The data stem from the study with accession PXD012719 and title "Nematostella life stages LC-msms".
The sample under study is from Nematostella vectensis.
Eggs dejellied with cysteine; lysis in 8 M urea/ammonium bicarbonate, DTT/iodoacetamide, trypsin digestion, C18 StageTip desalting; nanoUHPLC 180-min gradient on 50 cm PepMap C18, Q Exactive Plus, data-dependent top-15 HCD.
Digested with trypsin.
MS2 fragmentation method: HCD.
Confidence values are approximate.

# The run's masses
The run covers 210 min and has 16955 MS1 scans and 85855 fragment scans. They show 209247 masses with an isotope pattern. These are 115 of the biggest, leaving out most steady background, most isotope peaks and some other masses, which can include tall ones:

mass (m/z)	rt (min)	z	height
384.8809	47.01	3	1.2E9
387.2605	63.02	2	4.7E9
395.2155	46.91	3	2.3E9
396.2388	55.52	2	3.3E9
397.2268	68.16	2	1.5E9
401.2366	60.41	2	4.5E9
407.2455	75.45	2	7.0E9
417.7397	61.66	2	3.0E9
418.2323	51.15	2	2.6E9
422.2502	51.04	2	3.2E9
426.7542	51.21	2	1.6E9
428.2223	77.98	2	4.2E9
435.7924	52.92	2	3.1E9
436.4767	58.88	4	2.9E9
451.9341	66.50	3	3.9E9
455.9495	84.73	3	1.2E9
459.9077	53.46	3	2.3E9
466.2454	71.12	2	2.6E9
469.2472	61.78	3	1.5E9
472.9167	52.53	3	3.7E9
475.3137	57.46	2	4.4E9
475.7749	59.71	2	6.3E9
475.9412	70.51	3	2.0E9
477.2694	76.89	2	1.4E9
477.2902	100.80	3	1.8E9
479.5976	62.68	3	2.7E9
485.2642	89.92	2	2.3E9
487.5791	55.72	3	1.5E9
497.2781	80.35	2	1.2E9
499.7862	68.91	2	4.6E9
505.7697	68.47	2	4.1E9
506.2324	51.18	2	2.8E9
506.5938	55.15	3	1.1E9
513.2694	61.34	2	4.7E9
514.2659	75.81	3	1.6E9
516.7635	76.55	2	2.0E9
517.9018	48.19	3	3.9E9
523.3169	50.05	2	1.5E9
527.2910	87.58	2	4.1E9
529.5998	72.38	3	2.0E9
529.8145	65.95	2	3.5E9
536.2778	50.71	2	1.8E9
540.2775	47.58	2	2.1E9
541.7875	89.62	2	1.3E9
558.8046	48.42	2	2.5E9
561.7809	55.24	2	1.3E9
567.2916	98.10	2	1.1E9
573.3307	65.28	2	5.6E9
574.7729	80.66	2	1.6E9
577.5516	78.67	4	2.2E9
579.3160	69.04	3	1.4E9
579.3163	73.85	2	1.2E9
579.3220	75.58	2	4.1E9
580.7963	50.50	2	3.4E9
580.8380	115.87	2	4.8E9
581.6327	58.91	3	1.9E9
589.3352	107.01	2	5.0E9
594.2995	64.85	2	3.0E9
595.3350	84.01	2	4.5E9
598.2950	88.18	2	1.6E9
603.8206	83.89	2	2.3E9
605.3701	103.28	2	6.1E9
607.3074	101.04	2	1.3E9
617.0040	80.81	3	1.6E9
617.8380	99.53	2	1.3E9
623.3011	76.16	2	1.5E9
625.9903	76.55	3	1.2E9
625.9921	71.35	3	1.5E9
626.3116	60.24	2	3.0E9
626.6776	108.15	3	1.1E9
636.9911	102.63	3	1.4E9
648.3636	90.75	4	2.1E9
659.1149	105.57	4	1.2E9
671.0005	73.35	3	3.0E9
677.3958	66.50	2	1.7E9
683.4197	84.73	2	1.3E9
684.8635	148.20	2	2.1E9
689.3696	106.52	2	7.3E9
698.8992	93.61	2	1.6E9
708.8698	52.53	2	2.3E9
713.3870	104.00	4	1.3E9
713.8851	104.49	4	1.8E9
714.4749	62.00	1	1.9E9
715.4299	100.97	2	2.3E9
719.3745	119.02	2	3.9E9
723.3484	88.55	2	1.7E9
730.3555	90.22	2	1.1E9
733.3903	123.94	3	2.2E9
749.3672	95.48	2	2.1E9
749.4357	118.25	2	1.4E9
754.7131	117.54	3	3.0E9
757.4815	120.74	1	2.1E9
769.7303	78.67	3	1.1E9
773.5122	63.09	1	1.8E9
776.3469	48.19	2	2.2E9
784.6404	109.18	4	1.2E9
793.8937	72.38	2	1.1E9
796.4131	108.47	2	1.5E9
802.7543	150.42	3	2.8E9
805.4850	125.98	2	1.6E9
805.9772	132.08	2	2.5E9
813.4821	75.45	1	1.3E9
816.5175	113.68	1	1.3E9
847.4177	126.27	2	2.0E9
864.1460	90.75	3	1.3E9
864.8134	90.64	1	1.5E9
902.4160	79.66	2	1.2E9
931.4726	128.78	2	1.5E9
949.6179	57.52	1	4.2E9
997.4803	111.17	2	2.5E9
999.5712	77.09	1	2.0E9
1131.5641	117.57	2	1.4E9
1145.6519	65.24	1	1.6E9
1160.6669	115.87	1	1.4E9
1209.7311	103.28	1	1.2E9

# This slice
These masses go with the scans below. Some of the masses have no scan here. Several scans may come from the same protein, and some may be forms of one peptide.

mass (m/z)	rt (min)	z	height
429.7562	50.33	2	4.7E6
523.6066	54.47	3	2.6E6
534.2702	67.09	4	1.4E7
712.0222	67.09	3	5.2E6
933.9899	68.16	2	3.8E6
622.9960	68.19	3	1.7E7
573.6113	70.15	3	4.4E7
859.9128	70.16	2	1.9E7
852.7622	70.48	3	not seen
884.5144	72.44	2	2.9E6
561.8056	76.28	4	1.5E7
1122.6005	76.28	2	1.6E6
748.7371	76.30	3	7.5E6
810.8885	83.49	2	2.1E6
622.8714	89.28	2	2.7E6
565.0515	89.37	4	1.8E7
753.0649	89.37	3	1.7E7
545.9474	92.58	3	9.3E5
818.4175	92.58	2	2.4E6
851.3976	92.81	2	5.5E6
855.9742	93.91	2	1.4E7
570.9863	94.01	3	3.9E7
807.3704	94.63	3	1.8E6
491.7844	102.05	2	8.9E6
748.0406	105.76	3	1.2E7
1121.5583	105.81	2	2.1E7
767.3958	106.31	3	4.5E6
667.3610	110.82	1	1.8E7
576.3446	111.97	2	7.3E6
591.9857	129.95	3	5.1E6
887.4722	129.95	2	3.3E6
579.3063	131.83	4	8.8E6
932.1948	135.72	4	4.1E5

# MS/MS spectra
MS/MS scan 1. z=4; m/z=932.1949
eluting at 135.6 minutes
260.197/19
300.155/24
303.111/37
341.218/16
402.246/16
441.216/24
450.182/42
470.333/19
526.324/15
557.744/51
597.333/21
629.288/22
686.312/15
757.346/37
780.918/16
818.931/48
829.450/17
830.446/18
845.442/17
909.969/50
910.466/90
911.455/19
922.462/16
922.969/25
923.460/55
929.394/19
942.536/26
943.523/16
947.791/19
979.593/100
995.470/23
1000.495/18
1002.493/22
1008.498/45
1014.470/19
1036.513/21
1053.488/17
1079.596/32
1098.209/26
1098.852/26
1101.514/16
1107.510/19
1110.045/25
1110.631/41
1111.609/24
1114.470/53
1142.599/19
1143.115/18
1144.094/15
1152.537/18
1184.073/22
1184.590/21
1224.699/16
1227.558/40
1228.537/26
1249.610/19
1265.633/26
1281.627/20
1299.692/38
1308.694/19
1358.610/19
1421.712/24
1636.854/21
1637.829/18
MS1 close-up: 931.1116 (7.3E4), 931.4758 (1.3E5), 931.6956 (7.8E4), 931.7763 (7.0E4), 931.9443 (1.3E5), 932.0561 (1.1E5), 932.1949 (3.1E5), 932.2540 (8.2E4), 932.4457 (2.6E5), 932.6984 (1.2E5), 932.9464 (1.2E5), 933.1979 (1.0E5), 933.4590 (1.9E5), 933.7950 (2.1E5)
Fragment assignments: {"int. EIG": 300.16, "b11^2": 557.74, "b5": 629.29, "b6": 686.31, "b7": 757.35, "b9": 929.39, "y9": 979.59, "y20^2": 1110.05, "y10": 1110.63, "b11": 1114.47, "b12": 1227.56, "b13": 1358.61}
Putative peptide: RDDEIGAGDQGLMFGYATDETEELMPLTTVLAHK picked at isotope +2 (prob. 0.90)
Protein: S-adenosylmethionine synthase (NEMVEDRAFT_v1g181936, A7RTZ9)

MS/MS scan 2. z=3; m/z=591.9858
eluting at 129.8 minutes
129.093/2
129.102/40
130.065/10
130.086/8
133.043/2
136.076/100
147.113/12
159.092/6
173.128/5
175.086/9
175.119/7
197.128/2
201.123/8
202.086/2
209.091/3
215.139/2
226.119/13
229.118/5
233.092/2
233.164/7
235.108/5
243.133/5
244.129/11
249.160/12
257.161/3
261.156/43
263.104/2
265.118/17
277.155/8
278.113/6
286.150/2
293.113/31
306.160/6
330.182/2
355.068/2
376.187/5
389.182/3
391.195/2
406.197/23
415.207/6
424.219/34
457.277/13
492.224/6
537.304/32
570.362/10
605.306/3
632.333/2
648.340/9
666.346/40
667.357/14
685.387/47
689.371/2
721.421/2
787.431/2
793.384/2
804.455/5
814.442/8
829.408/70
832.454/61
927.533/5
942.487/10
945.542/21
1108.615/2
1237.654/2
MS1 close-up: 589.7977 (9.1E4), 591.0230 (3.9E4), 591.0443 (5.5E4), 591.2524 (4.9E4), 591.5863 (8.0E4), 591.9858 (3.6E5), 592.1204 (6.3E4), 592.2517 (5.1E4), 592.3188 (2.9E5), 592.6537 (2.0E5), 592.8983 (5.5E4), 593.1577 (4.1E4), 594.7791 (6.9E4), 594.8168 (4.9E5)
Fragment assignments: {"y1-H2O": 129.10, "y1-NH3": 130.09, "Y immonium": 136.08, "y1": 147.11, "int. TV-CO": 173.13, "int. TV": 201.12, "int. EL-CO": 215.14, "int. LD": 229.12, "int. DF-CO": 235.11, "int. EL": 243.13, "y2-NH3": 244.13, "int. LY-CO": 249.16, "b2": 257.16, "y2": 261.16, "int. DF": 263.10, "int. YE-CO": 265.12, "int. LY": 277.16, "int. YN": 278.11, "int. YE": 293.11, "int. LDF": 376.19, "int. LYN": 391.20, "int. LYE": 406.20, "y6^2": 415.21, "y3": 424.22, "b4": 457.28, "y4": 537.30, "b5": 570.36, "y5-H2O": 648.34, "y5": 666.35, "b11-NH3^2": 667.36, "b6": 685.39, "b7-H2O": 814.44, "y6": 829.41, "b7": 832.45, "b8-H2O": 927.53, "y7": 942.49, "b8": 945.54, "b9": 1108.62, "b10": 1237.65}
Putative peptide: KQTVLDFLYELYNK (prob. 0.99)
Protein: Piwi1 (A0A286RTH9)

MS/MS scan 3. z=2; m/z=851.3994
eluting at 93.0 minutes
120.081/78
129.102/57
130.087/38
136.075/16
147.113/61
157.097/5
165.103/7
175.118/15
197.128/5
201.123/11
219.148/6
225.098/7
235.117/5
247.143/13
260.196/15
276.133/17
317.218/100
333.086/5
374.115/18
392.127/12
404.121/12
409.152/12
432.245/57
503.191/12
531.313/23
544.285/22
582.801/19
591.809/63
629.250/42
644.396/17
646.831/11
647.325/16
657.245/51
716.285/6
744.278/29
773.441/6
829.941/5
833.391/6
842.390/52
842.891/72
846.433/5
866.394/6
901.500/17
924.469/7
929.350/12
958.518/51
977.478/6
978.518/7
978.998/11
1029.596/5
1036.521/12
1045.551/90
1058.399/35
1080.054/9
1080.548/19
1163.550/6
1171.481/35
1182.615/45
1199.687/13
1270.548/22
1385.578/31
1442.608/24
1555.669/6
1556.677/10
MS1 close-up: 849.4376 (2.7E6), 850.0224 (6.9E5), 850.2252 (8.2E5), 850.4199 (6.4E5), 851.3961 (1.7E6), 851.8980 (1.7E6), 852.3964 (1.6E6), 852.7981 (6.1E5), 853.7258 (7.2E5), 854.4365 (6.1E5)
Fragment assignments: {"F immonium": 120.08, "y1-H2O": 129.10, "y1-NH3": 130.09, "y1": 147.11, "int. HS": 225.10, "y2": 260.20, "int. FQ": 276.13, "y3": 317.22, "b3-H2O": 374.12, "b3": 392.13, "y4": 432.25, "y5": 531.31, "y11-H2O^2": 582.80, "y11^2": 591.81, "a5": 629.25, "y6": 644.40, "y12-H2O^2": 646.83, "y12-NH3^2": 647.33, "b5": 657.25, "a6": 716.29, "b6": 744.28, "y7": 773.44, "precursor-H2O^2": 842.39, "precursor-NH3^2": 842.89, "y8": 901.50, "b8": 929.35, "y9": 958.52, "y10": 1045.55, "b9": 1058.40, "b10": 1171.48, "y11": 1182.62, "b11": 1270.55, "b12": 1385.58, "b13": 1442.61, "b14": 1555.67, "b14 isotope": 1556.68}
Putative peptide: C[+39.9949]TFQHSGQELVDGLK (prob. 0.70)
Protein: Piwi1 (A0A286RTH9), if the peptide is right

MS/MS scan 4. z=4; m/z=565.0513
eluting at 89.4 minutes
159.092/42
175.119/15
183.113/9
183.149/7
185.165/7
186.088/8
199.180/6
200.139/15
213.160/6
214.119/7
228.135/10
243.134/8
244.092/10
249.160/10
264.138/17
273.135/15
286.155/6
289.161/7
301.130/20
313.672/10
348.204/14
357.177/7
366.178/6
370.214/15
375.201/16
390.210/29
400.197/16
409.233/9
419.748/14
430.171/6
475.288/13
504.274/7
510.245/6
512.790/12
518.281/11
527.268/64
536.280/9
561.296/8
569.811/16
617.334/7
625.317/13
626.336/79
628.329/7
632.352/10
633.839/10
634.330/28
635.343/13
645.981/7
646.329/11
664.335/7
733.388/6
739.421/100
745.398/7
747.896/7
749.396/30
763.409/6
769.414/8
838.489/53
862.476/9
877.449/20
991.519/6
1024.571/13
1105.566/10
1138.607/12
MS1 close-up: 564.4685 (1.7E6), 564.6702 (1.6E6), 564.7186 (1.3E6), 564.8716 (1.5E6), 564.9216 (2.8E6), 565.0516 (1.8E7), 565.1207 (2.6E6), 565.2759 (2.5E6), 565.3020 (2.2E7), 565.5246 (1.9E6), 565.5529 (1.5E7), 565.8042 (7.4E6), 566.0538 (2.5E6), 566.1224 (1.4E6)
Fragment assignments: {"W immonium": 159.09, "y1": 175.12, "int. VI-CO": 185.17, "int. NL-CO": 200.14, "int. VI": 213.16, "int. VN": 214.12, "int. NL": 228.14, "int. LE": 243.13, "int. EN": 244.09, "y4^2": 264.14, "int. NW-CO": 273.14, "int. WV": 286.16, "y2": 289.16, "int. NW": 301.13, "y5^2": 313.67, "int. PLH": 348.20, "int. NLE": 357.18, "y6^2": 370.21, "y3": 390.21, "int. NWV": 400.20, "y7^2": 419.75, "int. ENW": 430.17, "y8-NH3^2": 504.27, "y4-NH3": 510.25, "y8^2": 512.79, "y4": 527.27, "int. PLHST": 536.28, "y9-NH3^2": 561.30, "y9^2": 569.81, "y5": 626.34, "y10^2": 634.33, "b7-H2O": 646.33, "b7": 664.34, "y6": 739.42, "b8-H2O": 745.40, "y12^2": 747.90, "b8": 763.41, "y7": 838.49, "b9": 877.45, "y8": 1024.57, "y9": 1138.61}
Putative peptide: GAPLHSTVNLENWVIVHTNR (prob. 0.99)
Protein: Piwi1 (A0A286RTH9)

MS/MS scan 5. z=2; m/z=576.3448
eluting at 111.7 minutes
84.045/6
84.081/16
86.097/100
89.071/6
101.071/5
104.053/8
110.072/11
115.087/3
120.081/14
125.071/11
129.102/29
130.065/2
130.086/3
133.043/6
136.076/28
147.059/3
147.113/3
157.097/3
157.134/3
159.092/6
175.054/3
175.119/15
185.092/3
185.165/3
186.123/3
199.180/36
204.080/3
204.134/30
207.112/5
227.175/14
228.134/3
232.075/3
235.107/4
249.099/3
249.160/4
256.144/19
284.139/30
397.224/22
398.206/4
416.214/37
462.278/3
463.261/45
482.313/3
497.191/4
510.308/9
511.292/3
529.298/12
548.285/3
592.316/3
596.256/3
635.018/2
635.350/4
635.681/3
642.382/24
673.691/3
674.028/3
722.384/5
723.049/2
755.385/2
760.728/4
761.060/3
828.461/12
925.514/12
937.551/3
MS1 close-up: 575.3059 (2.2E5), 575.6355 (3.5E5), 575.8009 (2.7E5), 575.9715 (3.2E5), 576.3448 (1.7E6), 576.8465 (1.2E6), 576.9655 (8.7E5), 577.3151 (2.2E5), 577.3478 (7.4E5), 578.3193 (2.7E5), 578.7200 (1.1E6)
Fragment assignments: {"K-NH3 immonium": 84.08, "L/I immonium": 86.10, "y1-H2O": 129.10, "y1-NH3": 130.09, "y1": 147.11, "W immonium": 159.09, "y2-H2O": 186.12, "a2": 199.18, "y2": 204.13, "b2": 227.18, "y5-H2O^2": 256.14, "int. PW": 284.14, "int. LPW": 397.22, "y4-H2O": 398.21, "y4": 416.21, "y8^2": 463.26, "a4": 482.31, "b4": 510.31, "y5-H2O": 511.29, "y5": 529.30, "y6": 642.38, "int. PWLLPD": 722.38, "y7": 828.46, "y8": 925.51}
Putative peptide: ILPWLLPDGK (prob. 0.99)
Protein: S-adenosylmethionine synthase (NEMVEDRAFT_v1g181936, A7RTZ9)

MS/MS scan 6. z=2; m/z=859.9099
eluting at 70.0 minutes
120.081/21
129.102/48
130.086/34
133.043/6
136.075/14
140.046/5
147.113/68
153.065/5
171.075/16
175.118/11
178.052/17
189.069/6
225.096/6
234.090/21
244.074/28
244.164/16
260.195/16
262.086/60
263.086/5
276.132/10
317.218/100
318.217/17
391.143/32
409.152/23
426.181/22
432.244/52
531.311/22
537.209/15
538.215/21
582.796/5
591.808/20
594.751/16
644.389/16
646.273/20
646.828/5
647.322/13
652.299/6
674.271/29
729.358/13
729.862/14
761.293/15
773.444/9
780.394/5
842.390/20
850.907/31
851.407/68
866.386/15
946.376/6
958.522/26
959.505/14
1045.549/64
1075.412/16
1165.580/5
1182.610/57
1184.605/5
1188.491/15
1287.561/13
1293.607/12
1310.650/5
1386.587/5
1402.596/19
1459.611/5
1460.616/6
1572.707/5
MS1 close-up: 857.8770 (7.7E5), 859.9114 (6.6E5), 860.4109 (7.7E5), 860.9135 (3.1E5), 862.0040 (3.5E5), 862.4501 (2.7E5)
Fragment assignments: {"F immonium": 120.08, "y1-H2O": 129.10, "y1-NH3": 130.09, "a1": 133.04, "y1": 147.11, "int. HS": 225.10, "a2": 234.09, "b2-H2O": 244.07, "y2": 260.20, "b2": 262.09, "int. FQ": 276.13, "y3": 317.22, "b3-H2O": 391.14, "b3": 409.15, "y4": 432.24, "y5": 531.31, "b4": 537.21, "b9^2": 538.22, "y11-H2O^2": 582.80, "y11^2": 591.81, "b10^2": 594.75, "y6": 644.39, "a5": 646.27, "y12-H2O^2": 646.83, "y12-NH3^2": 647.32, "b5": 674.27, "b6": 761.29, "y7": 773.44, "precursor-H2O^2": 850.91, "precursor-NH3^2": 851.41, "b8": 946.38, "y9": 958.52, "y10": 1045.55, "b9": 1075.41, "y11-NH3": 1165.58, "y11": 1182.61, "b10": 1188.49, "b11": 1287.56, "y12": 1310.65, "b12": 1402.60, "b13": 1459.61, "b13 isotope": 1460.62, "b14": 1572.71}
Putative peptide: C[+57.0215]TFQHSGQELVDGLK (prob. 0.99)
Protein: Piwi1 (A0A286RTH9)

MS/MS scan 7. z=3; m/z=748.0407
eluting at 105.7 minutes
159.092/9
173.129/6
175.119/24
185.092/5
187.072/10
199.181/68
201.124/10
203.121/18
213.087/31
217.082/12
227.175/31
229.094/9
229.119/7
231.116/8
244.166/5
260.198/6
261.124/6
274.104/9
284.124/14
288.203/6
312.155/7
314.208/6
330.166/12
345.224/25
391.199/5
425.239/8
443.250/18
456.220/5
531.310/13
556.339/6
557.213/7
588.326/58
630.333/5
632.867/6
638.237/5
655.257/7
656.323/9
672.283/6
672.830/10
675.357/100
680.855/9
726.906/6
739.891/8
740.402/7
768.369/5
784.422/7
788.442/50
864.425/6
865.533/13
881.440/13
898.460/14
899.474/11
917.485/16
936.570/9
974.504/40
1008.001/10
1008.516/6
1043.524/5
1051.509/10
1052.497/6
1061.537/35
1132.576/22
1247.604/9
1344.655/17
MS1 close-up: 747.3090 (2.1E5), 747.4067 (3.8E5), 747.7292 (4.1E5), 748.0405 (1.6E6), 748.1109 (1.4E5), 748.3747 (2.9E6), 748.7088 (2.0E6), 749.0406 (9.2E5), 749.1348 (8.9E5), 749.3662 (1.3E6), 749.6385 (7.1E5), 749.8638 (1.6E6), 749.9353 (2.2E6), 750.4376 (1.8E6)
Fragment assignments: {"W immonium": 159.09, "int. IS-CO": 173.13, "y1": 175.12, "int. PD-CO": 185.09, "int. DA": 187.07, "a2": 199.18, "int. IS": 201.12, "int. PD": 213.09, "int. SE": 217.08, "b2": 227.18, "int. NN": 229.09, "int. DAS": 274.10, "int. PDA": 284.12, "y2": 288.20, "int. ISE-H2O": 312.16, "b3": 314.21, "int. ISE": 330.17, "y3": 345.22, "b4-H2O": 425.24, "b4": 443.25, "int. INNN": 456.22, "b5": 556.34, "y5": 588.33, "y13^2": 672.83, "y6": 675.36, "b7": 784.42, "y7": 788.44, "b8-NH3": 881.44, "b8": 898.46, "y8-H2O": 899.47, "y8": 917.49, "y9": 974.50, "y10-H2O": 1043.52, "y10": 1061.54, "y11": 1132.58, "y12": 1247.60, "y13": 1344.66}
Putative peptide: LISEINNNPDASGELSGWGLR (prob. 0.99)
Protein: Piwi1 (A0A286RTH9)

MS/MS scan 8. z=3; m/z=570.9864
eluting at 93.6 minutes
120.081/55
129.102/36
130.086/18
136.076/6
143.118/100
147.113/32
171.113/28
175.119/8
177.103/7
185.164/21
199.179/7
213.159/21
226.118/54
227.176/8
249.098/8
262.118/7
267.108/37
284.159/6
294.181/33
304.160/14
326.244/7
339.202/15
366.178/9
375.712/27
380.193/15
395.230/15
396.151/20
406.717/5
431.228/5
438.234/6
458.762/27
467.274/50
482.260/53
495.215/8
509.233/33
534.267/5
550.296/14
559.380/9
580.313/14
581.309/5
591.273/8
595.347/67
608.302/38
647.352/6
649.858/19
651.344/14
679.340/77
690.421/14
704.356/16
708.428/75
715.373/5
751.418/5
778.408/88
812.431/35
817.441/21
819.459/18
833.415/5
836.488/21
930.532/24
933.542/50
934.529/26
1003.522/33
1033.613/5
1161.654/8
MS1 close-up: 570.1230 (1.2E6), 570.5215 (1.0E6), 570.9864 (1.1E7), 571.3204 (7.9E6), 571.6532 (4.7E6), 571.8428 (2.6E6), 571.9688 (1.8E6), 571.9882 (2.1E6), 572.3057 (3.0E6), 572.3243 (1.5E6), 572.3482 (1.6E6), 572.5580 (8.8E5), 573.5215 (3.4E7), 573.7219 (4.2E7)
Fragment assignments: {"F immonium": 120.08, "y1-H2O": 129.10, "y1-NH3": 130.09, "a2": 143.12, "y1": 147.11, "b2": 171.11, "int. VI-CO": 185.16, "int. IL-CO": 199.18, "int. VI": 213.16, "int. PQ": 226.12, "int. IL": 227.18, "int. EH-H2O": 249.10, "int. EH": 267.11, "y2": 294.18, "int. PQI": 339.20, "int. HEV": 366.18, "int. IEH": 380.19, "y3": 395.23, "int. EHE": 396.15, "b8^2": 438.23, "y8-NH3^2": 458.76, "y8^2": 467.27, "y4": 482.26, "int. IEHE": 509.23, "b5": 550.30, "y5": 595.35, "y11^2": 649.86, "a6": 651.34, "b6": 679.34, "y6-H2O": 690.42, "y6": 708.43, "b7": 778.41, "y7-NH3": 819.46, "y7": 836.49, "y8": 933.54, "b9": 1003.52, "y10": 1161.65}
Putative peptide: AVIEHEVPQILSTFK (prob. 0.99)
Protein: Piwi1 (A0A286RTH9)

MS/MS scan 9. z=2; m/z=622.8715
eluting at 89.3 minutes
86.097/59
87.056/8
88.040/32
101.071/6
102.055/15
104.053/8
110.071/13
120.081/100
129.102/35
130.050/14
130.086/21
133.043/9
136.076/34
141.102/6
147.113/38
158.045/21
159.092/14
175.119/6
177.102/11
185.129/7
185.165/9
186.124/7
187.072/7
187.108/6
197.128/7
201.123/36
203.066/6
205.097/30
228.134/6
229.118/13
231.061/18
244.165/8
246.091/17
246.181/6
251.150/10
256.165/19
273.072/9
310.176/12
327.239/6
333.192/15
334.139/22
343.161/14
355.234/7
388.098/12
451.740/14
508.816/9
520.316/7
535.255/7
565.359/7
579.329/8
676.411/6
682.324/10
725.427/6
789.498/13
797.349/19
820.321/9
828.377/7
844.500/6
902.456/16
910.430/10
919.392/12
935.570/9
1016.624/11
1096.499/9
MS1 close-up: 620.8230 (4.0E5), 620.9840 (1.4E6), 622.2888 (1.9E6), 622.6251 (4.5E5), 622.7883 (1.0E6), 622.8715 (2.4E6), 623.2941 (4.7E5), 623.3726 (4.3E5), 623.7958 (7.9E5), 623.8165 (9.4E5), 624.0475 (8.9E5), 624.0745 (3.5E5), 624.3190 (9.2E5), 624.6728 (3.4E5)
Fragment assignments: {"L/I immonium": 86.10, "N immonium": 87.06, "a1": 88.04, "y1-H2O": 129.10, "y1-NH3": 130.09, "Y immonium": 136.08, "y1": 147.11, "a2": 201.12, "b2": 229.12, "y2": 310.18, "b3": 343.16, "y8^2": 508.82, "y4": 520.32, "y9^2": 565.36, "y5": 676.41, "b6": 725.43, "y6": 789.50, "b8": 935.57, "y8": 1016.62}
Putative peptide: DLNLLRPIYK (prob. 0.99)
Protein: S-adenosylmethionine synthase (NEMVEDRAFT_v1g181936, A7RTZ9)

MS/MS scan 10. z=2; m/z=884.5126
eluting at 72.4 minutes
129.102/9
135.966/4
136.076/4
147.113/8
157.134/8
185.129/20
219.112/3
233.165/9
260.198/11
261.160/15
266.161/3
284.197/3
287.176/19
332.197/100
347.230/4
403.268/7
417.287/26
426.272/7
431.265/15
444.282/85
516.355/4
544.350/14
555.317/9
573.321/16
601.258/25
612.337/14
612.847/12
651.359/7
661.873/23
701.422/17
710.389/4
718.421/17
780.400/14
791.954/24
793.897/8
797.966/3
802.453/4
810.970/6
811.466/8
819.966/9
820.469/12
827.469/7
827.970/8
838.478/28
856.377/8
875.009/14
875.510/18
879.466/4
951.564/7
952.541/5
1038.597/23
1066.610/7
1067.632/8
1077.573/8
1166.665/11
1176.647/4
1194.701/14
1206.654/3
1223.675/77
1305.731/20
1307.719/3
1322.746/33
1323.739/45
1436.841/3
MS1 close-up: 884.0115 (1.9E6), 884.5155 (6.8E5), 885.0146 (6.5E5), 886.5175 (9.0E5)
Fragment assignments: {"y1-H2O": 129.10, "y1": 147.11, "a2": 157.13, "b2": 185.13, "int. AF": 219.11, "int. FL-CO": 233.17, "y2": 260.20, "int. FL": 261.16, "int. HK": 266.16, "b3": 332.20, "y3": 347.23, "y4-H2O": 426.27, "int. AFLV": 431.27, "y4": 444.28, "a5": 516.36, "b5": 544.35, "y5-H2O": 555.32, "y5": 573.32, "y11^2": 612.34, "y12^2": 661.87, "y6": 701.42, "y13^2": 718.42, "y14^2": 791.95, "b15-NH3^2": 802.45, "b15^2": 810.97, "b15^2 isotope": 811.47, "y7-H2O": 820.47, "y15^2": 827.47, "y15^2 isotope": 827.97, "y7": 838.48, "precursor-H2O^2": 875.01, "precursor-NH3^2": 875.51, "y8": 951.56, "y9": 1038.60, "b10": 1066.61, "y10": 1166.67, "b11": 1194.70, "y11-NH3": 1206.65, "y11": 1223.68, "b12-H2O": 1305.73, "y12": 1322.75, "b12": 1323.74}
Putative peptide: LAFLVGQSLHKEPSLK picked at isotope +1 (prob. 0.99)
Protein: Piwi1 (A0A286RTH9)

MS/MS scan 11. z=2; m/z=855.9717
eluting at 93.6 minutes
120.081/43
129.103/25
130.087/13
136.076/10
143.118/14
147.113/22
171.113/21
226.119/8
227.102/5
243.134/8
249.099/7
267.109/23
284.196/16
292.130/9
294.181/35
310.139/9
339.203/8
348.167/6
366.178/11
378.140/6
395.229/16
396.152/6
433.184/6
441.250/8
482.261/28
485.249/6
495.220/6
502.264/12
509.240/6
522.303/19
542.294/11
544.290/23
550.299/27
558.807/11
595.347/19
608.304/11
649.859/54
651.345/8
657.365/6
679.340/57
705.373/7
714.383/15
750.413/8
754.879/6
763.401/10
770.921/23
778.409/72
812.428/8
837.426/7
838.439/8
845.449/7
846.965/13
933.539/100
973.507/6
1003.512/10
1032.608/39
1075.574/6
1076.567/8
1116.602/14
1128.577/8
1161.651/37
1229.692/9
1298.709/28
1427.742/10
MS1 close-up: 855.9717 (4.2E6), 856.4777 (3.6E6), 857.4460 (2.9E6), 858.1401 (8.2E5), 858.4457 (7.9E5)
Same neutral mass as scan 8, at another charge and at about the same time. Recurring here: that scan's y1, y2, y3, y4, y5, y8, y10 and y11^2.
Fragment assignments: {"F immonium": 120.08, "y1-H2O": 129.10, "y1-NH3": 130.09, "a2": 143.12, "y1": 147.11, "b2": 171.11, "int. PQ": 226.12, "int. IE": 243.13, "int. EH-H2O": 249.10, "int. EH": 267.11, "b3": 284.20, "y2": 294.18, "int. PQI": 339.20, "int. HEV-H2O": 348.17, "int. HEV": 366.18, "int. EHE-H2O": 378.14, "y3": 395.23, "int. EHE": 396.15, "y4": 482.26, "int. EHEV": 495.22, "b9^2": 502.26, "a5": 522.30, "b5": 550.30, "b10^2": 558.81, "y5": 595.35, "y11^2": 649.86, "a6": 651.35, "b6": 679.34, "y12-H2O^2": 705.37, "y12^2": 714.38, "a7": 750.41, "y13^2": 770.92, "b7": 778.41, "precursor-H2O^2": 846.97, "y8": 933.54, "b9": 1003.51, "y9": 1032.61, "b10": 1116.60, "y10": 1161.65, "b11": 1229.69, "y11": 1298.71, "y12": 1427.74}
Putative peptide: AVIEHEVPQILSTFK (prob. 0.99)
Protein: Piwi1 (A0A286RTH9)

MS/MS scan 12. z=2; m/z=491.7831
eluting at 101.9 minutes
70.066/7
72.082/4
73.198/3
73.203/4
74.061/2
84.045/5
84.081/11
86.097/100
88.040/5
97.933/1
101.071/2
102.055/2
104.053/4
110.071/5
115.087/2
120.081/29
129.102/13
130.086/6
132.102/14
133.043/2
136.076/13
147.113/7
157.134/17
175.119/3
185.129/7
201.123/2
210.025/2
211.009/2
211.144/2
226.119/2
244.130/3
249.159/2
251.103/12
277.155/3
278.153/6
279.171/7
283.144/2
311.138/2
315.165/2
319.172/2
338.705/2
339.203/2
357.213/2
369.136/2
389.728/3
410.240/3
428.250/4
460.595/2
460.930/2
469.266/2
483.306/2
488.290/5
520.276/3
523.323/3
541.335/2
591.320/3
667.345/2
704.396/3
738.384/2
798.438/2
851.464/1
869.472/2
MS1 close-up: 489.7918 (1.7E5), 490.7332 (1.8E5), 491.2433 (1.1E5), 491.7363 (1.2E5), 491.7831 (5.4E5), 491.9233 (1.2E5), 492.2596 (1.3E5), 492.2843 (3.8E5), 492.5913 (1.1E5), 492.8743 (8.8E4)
Fragment assignments: {"K-NH3 immonium": 84.08, "L/I immonium": 86.10, "D immonium": 88.04, "F immonium": 120.08, "y1": 132.10, "Y immonium": 136.08, "a2": 157.13, "b2": 185.13, "int. DK": 244.13, "int. LY-CO": 249.16, "int. LY": 277.16, "y2": 279.17, "int. YF-CO": 283.14, "int. YF": 311.14, "int. ADK": 315.17, "int. DKL": 357.21, "b4-H2O": 410.24, "b4": 428.25, "int. DKLY": 520.28, "b5-H2O": 523.32, "b5": 541.34, "b6": 704.40, "y6": 798.44, "b7": 851.46, "y7": 869.47}
Putative peptide: LADKLYFL (prob. 0.99)
Protein: Piwi1 (A0A286RTH9)

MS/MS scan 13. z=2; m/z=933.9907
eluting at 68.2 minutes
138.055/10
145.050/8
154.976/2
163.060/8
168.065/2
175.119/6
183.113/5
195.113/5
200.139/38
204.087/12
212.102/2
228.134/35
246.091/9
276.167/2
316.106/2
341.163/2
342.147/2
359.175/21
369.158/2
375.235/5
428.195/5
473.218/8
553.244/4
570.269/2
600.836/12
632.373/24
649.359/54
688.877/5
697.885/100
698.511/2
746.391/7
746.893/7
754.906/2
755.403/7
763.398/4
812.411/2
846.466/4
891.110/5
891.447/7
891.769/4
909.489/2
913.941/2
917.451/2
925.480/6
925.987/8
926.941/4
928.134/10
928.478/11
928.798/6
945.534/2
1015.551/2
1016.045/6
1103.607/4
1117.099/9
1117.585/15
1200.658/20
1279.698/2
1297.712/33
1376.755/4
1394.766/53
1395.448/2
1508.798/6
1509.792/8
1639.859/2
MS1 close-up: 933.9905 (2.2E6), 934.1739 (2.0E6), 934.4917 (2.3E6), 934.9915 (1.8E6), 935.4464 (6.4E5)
Fragment assignments: {"y1": 175.12, "int. PP": 195.11, "a2": 200.14, "int. NP": 212.10, "b2": 228.13, "int. MN": 246.09, "y2": 276.17, "b3-H2O": 341.16, "b3-NH3": 342.15, "b3": 359.18, "y3": 375.24, "b4": 473.22, "b5-NH3": 553.24, "b5": 570.27, "y11^2": 600.84, "y5": 632.37, "y12^2": 649.36, "y13-H2O^2": 688.88, "y13^2": 697.89, "y14-NH3^2": 746.39, "y14-NH3^2 isotope": 746.89, "y14^2": 754.91, "y7": 846.47, "precursor-NH3^2": 925.48, "precursor-NH3^2 isotope": 925.99, "y8": 945.53, "y10": 1103.61, "y11": 1200.66, "y12-H2O": 1279.70, "y12": 1297.71, "y13-H2O": 1376.76, "y13": 1394.77, "y14": 1508.80, "y14 isotope": 1509.79, "y15": 1639.86}
Putative peptide: NLMNPPPGTVVDKEVTR (prob. 0.99)
Protein: Piwi1 (A0A286RTH9)

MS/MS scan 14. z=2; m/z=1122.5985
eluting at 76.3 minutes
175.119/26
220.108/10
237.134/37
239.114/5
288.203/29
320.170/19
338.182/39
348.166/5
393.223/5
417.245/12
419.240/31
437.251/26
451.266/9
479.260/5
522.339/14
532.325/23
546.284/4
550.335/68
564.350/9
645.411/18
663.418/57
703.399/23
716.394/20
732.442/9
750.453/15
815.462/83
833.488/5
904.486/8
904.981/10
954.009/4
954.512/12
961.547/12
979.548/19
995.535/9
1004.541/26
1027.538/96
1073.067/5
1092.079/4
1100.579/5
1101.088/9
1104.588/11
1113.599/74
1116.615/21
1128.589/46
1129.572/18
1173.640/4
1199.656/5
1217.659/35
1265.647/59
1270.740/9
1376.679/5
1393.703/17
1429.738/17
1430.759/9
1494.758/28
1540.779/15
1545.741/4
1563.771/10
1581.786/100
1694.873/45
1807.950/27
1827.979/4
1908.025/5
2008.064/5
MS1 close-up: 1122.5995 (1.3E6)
Fragment assignments: {"y1": 175.12, "b2": 237.13, "int. HT": 239.11, "y2": 288.20, "b3-H2O": 320.17, "b3": 338.18, "y3": 417.25, "b4-H2O": 419.24, "b4": 437.25, "int. HTVL": 451.27, "a5": 522.34, "b5-H2O": 532.33, "y4": 546.28, "b5": 550.34, "b6-H2O": 645.41, "b6": 663.42, "y6": 716.39, "b7-H2O": 732.44, "b7": 750.45, "y7": 815.46, "b8-H2O": 833.49, "y16^2": 904.49, "y16^2 isotope": 904.98, "y17^2": 954.01, "b9-H2O": 961.55, "b9": 979.55, "y18-H2O^2": 995.54, "y18^2": 1004.54, "y9": 1027.54, "y19^2": 1073.07, "precursor-H2O^2": 1113.60, "b10": 1116.62, "y10": 1128.59, "b11-H2O": 1199.66, "b11": 1217.66, "y11": 1265.65, "y12-NH3": 1376.68, "y12": 1393.70, "b13": 1429.74, "y13": 1494.76, "y14-H2O": 1563.77, "y14": 1581.79, "y15": 1694.87, "y16": 1807.95, "b17": 1827.98, "y18": 2008.06}
Putative peptide: VHTVLISTQHTPDVGIEEIR (prob. 0.99)
Protein: S-adenosylmethionine synthase (NEMVEDRAFT_v1g181936, A7RTZ9)

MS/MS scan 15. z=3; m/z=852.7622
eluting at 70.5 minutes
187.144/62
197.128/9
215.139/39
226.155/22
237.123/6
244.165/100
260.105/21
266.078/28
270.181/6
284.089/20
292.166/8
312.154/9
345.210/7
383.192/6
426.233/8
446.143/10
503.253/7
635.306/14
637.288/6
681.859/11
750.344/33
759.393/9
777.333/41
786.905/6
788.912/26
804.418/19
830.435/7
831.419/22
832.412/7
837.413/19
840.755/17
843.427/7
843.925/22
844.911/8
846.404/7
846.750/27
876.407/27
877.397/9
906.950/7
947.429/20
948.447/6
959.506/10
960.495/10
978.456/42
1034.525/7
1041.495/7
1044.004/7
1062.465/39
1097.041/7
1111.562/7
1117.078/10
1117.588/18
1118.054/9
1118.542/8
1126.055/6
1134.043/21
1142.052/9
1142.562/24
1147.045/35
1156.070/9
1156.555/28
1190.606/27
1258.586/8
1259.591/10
Fragment assignments: {"y2-H2O": 226.16, "a2": 237.12, "y2": 244.17, "y3": 345.21, "b4-NH3": 503.25, "b5": 635.31, "b6": 750.34, "y13^2": 788.91, "y14-H2O^2": 837.41, "precursor-NH3^3": 846.40, "y16^2": 960.50, "b8": 978.46, "b18-NH3^2": 1097.04, "b19-H2O^2": 1147.05, "b19^2": 1156.07}
Putative peptide: TYRVDDIDWNKRPNSTFTTPK picked at isotope +2 (prob. 0.85)
Protein: Piwi1 (A0A286RTH9)

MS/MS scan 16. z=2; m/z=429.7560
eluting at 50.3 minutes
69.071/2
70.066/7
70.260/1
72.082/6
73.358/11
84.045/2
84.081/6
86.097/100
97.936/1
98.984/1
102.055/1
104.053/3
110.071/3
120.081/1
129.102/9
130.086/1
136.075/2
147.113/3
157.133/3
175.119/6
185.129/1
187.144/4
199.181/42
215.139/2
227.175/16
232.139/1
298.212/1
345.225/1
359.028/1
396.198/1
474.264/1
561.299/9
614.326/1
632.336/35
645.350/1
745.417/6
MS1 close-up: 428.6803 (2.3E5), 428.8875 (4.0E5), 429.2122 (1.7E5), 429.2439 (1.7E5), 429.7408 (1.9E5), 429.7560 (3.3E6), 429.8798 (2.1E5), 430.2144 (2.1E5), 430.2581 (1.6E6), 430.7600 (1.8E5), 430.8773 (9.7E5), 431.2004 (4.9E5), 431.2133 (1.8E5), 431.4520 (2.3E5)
Fragment assignments: {"V immonium": 72.08, "E-H2O immonium": 84.05, "L/I immonium": 86.10, "E immonium": 102.06, "int. LA-CO": 157.13, "y1": 175.12, "int. LA": 185.13, "a2": 199.18, "b2": 227.18, "b3": 298.21, "y3": 345.23, "y4": 474.26, "y5": 561.30, "y6-H2O": 614.33, "y6": 632.34, "y7": 745.42}
Putative peptide: ILASEAVR (prob. 0.99)
Protein: Band 7 domain-containing protein (NEMVEDRAFT_v1g91851, A7RSJ6)

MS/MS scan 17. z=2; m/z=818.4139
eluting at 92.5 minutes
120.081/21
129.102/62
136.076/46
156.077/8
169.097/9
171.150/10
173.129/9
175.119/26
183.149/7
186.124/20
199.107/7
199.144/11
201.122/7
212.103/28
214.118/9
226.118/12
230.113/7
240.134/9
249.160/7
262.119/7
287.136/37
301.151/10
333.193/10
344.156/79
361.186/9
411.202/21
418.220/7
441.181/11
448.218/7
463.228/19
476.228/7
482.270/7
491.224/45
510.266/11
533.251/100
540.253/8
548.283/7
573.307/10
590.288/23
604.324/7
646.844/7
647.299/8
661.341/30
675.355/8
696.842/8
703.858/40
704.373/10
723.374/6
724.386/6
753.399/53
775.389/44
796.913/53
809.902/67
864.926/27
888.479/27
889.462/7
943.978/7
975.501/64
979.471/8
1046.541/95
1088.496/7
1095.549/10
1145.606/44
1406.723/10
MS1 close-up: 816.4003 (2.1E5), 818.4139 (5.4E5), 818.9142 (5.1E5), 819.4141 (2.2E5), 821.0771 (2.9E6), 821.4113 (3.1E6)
Fragment assignments: {"F immonium": 120.08, "int. SL-CO": 173.13, "y1": 175.12, "int. SL": 201.12, "b2-H2O": 212.10, "int. VGG": 214.12, "b2": 230.11, "int. GGF": 262.12, "b3": 287.14, "b4": 344.16, "int. VGGF": 361.19, "a5": 463.23, "b5": 491.22, "y4": 533.25, "y10^2": 573.31, "b6": 590.29, "y11^2": 646.84, "b7": 661.34, "y12^2": 675.36, "y13^2": 703.86, "y14^2": 753.40, "y6": 775.39, "precursor-NH3^2": 809.90, "y7": 888.48, "b10": 975.50, "y9": 1046.54, "y10": 1145.61, "y13": 1406.72}
Putative peptide: [+43.0058]-SVGGFVASLNKPC[+57.0215]TR (prob. 0.90)
Protein: Piwi1 (A0A286RTH9)

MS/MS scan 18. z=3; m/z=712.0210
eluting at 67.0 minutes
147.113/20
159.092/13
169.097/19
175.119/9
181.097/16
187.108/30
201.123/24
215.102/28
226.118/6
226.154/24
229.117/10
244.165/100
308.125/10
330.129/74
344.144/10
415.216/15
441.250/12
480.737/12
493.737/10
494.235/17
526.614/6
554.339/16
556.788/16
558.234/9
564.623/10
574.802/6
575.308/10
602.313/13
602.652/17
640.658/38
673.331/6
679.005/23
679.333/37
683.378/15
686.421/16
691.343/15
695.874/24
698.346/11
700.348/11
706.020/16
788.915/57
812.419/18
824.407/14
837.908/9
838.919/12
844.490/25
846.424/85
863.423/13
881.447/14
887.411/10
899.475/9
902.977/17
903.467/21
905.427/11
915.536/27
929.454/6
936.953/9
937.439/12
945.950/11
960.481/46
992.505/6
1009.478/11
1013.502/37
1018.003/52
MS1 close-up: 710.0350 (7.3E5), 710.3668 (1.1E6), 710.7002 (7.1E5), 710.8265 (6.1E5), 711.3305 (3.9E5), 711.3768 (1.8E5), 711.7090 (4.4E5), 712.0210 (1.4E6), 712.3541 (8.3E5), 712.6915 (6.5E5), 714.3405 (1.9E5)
Fragment assignments: {"y1": 147.11, "W immonium": 159.09, "a2": 187.11, "int. DI-CO": 201.12, "b2": 215.10, "y2-H2O": 226.15, "int. DI": 229.12, "y2": 244.17, "b3": 330.13, "int. DDI": 344.14, "b8^2": 493.74, "b5": 558.23, "y10^2": 574.80, "y15^3": 602.31, "y15^3 isotope": 602.65, "y16^3": 640.66, "y17^3": 679.01, "y17^3 isotope": 679.33, "y12^2": 695.87, "precursor-H2O^3": 706.02, "y13^2": 788.92, "y14-NH3^2": 837.91, "y14^2": 846.42, "y15^2": 902.98, "b16-H2O^2": 936.95, "b16-NH3^2": 937.44, "b16^2": 945.95, "y16^2": 960.48, "y9": 992.51, "y17-NH3^2": 1009.48, "y17^2": 1018.00}
Putative peptide: VDDIDWNKRPNSTFTTPK (prob. 0.99)
Protein: Piwi1 (A0A286RTH9)

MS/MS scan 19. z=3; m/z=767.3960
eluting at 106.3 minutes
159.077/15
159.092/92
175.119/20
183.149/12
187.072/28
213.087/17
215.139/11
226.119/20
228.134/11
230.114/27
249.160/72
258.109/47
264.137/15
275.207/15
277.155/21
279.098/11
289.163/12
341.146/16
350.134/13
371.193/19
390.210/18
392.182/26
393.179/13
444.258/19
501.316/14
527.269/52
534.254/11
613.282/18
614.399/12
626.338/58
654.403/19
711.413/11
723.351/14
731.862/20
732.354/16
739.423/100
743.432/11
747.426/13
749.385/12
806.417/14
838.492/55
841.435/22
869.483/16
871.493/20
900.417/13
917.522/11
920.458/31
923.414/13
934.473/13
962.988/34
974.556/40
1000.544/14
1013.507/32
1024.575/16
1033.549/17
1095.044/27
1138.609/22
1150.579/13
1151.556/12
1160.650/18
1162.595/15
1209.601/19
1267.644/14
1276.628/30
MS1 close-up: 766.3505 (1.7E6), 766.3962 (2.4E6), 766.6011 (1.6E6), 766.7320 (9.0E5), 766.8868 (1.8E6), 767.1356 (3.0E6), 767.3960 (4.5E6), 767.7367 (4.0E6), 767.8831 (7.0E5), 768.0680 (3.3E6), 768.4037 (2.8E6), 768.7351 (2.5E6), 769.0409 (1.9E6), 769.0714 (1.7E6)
Fragment assignments: no ion series assigned
Putative peptide: unassigned

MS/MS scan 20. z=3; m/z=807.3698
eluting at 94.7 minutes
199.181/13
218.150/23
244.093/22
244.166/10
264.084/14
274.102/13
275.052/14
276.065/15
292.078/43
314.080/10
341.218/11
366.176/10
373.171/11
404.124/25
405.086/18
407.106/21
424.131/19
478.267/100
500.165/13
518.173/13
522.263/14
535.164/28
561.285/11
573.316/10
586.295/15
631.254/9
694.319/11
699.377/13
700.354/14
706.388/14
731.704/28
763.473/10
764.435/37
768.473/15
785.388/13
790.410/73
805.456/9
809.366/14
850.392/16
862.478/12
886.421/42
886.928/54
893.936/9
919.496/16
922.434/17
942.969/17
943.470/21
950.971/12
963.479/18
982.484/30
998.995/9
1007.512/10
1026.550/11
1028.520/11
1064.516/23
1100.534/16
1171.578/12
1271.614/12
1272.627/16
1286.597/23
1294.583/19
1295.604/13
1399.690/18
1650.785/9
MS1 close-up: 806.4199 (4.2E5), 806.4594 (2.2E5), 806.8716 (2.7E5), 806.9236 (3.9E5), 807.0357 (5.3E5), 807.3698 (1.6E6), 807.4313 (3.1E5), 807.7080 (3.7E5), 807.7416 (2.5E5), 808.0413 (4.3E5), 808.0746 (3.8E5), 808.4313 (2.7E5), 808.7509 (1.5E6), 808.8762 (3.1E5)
Fragment assignments: {"y2": 218.15, "a2": 264.08, "int. SDA": 274.10, "b2": 292.08, "int. SDAV": 373.17, "int. C[+57.0215]DQ": 404.12, "b3": 407.11, "y4": 478.27, "b4": 535.16, "y10^2": 586.30, "y12^2": 700.35, "y14^2": 785.39, "y7": 850.39, "y16^2": 886.42, "y16^2 isotope": 886.93, "y17^2": 942.97, "y17^2 isotope": 943.47, "y8": 963.48, "y19^2": 1064.52, "y9": 1100.53, "y10": 1171.58, "y11": 1286.60, "y12": 1399.69}
Putative peptide: MC[+57.0215]DQISDAVLDAHLEQDPYAK picked at isotope +1 (prob. 0.99)
Protein: S-adenosylmethionine synthase (NEMVEDRAFT_v1g181936, A7RTZ9)

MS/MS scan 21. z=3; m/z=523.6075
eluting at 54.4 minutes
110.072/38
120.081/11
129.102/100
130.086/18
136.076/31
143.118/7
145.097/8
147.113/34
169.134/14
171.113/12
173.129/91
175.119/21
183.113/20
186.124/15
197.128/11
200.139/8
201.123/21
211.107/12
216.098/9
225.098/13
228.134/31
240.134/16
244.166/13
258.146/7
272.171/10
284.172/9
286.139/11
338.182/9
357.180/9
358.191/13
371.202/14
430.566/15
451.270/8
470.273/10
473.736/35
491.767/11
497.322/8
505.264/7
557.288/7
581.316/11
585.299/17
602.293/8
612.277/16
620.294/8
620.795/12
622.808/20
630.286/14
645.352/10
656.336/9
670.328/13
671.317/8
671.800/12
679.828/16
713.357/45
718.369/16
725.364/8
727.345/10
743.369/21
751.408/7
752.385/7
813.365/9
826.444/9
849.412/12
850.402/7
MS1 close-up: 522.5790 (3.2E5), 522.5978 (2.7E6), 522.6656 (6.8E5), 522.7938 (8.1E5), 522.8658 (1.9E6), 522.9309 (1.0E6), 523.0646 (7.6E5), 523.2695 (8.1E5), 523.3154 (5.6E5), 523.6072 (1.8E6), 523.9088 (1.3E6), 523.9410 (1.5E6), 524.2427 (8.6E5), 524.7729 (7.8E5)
Fragment assignments: {"H immonium": 110.07, "y1-H2O": 129.10, "y1-NH3": 130.09, "Y immonium": 136.08, "y1": 147.11, "y2": 284.17, "int. ADV": 286.14, "int. HSI": 338.18, "y7^2": 357.18, "y3": 371.20, "y4": 470.27, "y5": 585.30, "a5": 602.29, "b5-H2O": 612.28, "b5": 630.29, "y6": 656.34, "y7": 713.36, "b6-H2O": 725.36, "b6": 743.37, "y8": 826.44}
Putative peptide: YEHSILLGADVSHK (prob. 0.99)
Protein: Piwi1 (A0A286RTH9)

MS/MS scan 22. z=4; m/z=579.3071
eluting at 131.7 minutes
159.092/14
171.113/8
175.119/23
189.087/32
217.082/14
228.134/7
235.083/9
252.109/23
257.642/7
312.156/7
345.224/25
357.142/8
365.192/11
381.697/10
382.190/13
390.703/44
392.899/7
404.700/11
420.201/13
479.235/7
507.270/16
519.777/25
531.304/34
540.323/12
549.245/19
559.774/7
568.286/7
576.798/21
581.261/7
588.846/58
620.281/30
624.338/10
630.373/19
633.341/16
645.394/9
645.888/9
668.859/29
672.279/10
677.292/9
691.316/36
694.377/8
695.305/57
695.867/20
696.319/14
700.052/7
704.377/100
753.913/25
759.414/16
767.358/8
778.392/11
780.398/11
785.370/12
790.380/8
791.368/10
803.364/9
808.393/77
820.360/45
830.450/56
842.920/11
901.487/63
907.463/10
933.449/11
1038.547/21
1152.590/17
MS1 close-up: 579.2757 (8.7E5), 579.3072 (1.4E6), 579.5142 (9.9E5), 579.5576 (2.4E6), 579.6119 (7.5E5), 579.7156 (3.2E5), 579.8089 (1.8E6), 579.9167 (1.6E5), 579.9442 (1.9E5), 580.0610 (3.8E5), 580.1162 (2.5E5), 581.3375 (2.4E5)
Fragment assignments: {"W immonium": 159.09, "int. VA": 171.11, "y1": 175.12, "a2": 189.09, "b2": 217.08, "int. LN": 228.13, "int. NH": 252.11, "y4-NH3^2": 257.64, "b3-H2O": 312.16, "y3": 345.22, "int. LNH": 365.19, "b7^2": 404.70, "int. LNHN": 479.24, "y9^2": 519.78, "y4": 531.30, "y10-NH3^2": 568.29, "y10^2": 576.80, "b5": 581.26, "y17^3": 624.34, "y5": 630.37, "y11^2": 633.34, "y12^2": 668.86, "b6": 695.31, "y13-NH3^2": 695.87, "y19^3": 700.05, "y13^2": 704.38, "y14^2": 753.91, "y6": 759.41, "a7": 780.40, "b7-H2O": 790.38, "b7-NH3": 791.37, "b7": 808.39, "y7": 830.45, "b16^2": 842.92, "y8": 901.49, "b8": 907.46, "y9": 1038.55, "y10": 1152.59}
Putative peptide: DTLNHNIVAAINHAAEVWGIR (prob. 0.99)
Protein: Band 7 domain-containing protein (NEMVEDRAFT_v1g91851, A7RSJ6)

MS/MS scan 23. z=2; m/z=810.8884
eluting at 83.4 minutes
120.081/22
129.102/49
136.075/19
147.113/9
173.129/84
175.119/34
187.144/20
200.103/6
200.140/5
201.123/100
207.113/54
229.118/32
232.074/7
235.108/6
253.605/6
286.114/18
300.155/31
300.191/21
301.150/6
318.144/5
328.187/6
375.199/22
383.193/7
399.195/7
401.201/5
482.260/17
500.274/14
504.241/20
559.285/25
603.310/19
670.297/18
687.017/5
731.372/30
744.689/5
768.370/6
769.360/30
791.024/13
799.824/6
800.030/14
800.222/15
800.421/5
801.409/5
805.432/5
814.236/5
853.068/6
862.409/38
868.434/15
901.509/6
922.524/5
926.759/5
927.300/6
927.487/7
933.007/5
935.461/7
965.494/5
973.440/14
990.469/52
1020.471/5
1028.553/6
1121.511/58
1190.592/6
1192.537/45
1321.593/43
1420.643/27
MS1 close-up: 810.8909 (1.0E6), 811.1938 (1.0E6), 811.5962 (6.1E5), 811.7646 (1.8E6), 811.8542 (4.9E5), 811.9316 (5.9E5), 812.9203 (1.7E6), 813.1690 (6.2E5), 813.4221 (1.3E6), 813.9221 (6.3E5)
Fragment assignments: {"a2": 173.13, "y1": 175.12, "b2": 201.12, "int. VE": 229.12, "int. VEA": 300.16, "b3": 300.19, "int. VVE": 328.19, "y3": 375.20, "b5-H2O": 482.26, "b5": 500.27, "y4": 504.24, "y5": 603.31, "y6": 731.37, "y7": 862.41, "y8-NH3": 973.44, "y8": 990.47, "y9": 1121.51, "y10": 1192.54, "y11": 1321.59, "y12": 1420.64}
Putative peptide: TVVEAMQMQVEAER (prob. 0.99)
Protein: Band 7 domain-containing protein (NEMVEDRAFT_v1g91851, A7RSJ6)

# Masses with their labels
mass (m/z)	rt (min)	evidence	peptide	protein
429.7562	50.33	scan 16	ILASEAVR	Band 7 domain-containing protein (A7RSJ6)
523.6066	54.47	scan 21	YEHSILLGADVSHK	Piwi1 (A0A286RTH9)
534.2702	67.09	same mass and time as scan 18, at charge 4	VDDIDWNKRPNSTFTTPK	Piwi1 (A0A286RTH9)
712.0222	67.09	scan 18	VDDIDWNKRPNSTFTTPK	Piwi1 (A0A286RTH9)
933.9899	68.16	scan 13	NLMNPPPGTVVDKEVTR	Piwi1 (A0A286RTH9)
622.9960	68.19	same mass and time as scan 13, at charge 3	NLMNPPPGTVVDKEVTR	Piwi1 (A0A286RTH9)
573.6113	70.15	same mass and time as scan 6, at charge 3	C[+57.0215]TFQHSGQELVDGLK	Piwi1 (A0A286RTH9)
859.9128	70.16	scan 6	C[+57.0215]TFQHSGQELVDGLK	Piwi1 (A0A286RTH9)
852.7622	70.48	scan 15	TYRVDDIDWNKRPNSTFTTPK picked at isotope +2	Piwi1 (A0A286RTH9)
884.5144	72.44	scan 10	LAFLVGQSLHKEPSLK picked at isotope +1	Piwi1 (A0A286RTH9)
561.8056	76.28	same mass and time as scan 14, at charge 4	VHTVLISTQHTPDVGIEEIR	S-adenosylmethionine synthase (A7RTZ9)
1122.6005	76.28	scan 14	VHTVLISTQHTPDVGIEEIR	S-adenosylmethionine synthase (A7RTZ9)
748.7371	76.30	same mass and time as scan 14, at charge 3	VHTVLISTQHTPDVGIEEIR	S-adenosylmethionine synthase (A7RTZ9)
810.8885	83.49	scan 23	TVVEAMQMQVEAER	Band 7 domain-containing protein (A7RSJ6)
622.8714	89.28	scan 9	DLNLLRPIYK	S-adenosylmethionine synthase (A7RTZ9)
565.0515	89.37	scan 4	GAPLHSTVNLENWVIVHTNR	Piwi1 (A0A286RTH9)
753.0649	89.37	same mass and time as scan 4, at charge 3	GAPLHSTVNLENWVIVHTNR	Piwi1 (A0A286RTH9)
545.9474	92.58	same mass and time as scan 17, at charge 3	[+43.0058]-SVGGFVASLNKPC[+57.0215]TR	Piwi1 (A0A286RTH9)
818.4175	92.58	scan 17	[+43.0058]-SVGGFVASLNKPC[+57.0215]TR	Piwi1 (A0A286RTH9)
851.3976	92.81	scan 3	C[+39.9949]TFQHSGQELVDGLK (uncertain)	Piwi1 (A0A286RTH9), if the peptide is right
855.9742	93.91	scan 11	AVIEHEVPQILSTFK	Piwi1 (A0A286RTH9)
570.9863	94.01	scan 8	AVIEHEVPQILSTFK	Piwi1 (A0A286RTH9)
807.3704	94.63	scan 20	MC[+57.0215]DQISDAVLDAHLEQDPYAK picked at isotope +1	S-adenosylmethionine synthase (A7RTZ9)
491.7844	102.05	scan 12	LADKLYFL	Piwi1 (A0A286RTH9)
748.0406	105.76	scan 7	LISEINNNPDASGELSGWGLR	Piwi1 (A0A286RTH9)
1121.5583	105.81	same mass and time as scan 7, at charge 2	LISEINNNPDASGELSGWGLR	Piwi1 (A0A286RTH9)
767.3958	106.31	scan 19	unlabelled	-
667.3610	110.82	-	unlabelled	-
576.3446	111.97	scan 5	ILPWLLPDGK	S-adenosylmethionine synthase (A7RTZ9)
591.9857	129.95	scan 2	KQTVLDFLYELYNK	Piwi1 (A0A286RTH9)
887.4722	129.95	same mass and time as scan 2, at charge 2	KQTVLDFLYELYNK	Piwi1 (A0A286RTH9)
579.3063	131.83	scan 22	DTLNHNIVAAINHAAEVWGIR	Band 7 domain-containing protein (A7RSJ6)
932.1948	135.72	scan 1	RDDEIGAGDQGLMFGYATDETEELMPLTTVLAHK picked at isotope +2	S-adenosylmethionine synthase (A7RTZ9)

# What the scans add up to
- Scans 1, 5, 9, 14 and 20: 5 peptides of S-adenosylmethionine synthase (NEMVEDRAFT_v1g181936, A7RTZ9). These scans cover residues 67-87, 160-193, 206-215, 234-253 and 397-406 of its 428 residues.
- Scans 2, 4, 6, 7, 8, 10, 11, 12, 13, 15, 17, 18 and 21: 12 peptides of Piwi1 (A0A286RTH9). These scans cover residues 263-276, 280-293, 321-341, 432-452, 492-511, 653-667, 672-686, 721-735, 770-786 and 853-876 of its 876 residues. Scan 3 may belong here too.
- Scans 16, 22 and 23: 3 peptides of Band 7 domain-containing protein (NEMVEDRAFT_v1g91851, A7RSJ6). These scans cover residues 54-74, 88-101 and 129-136 of its 223 residues.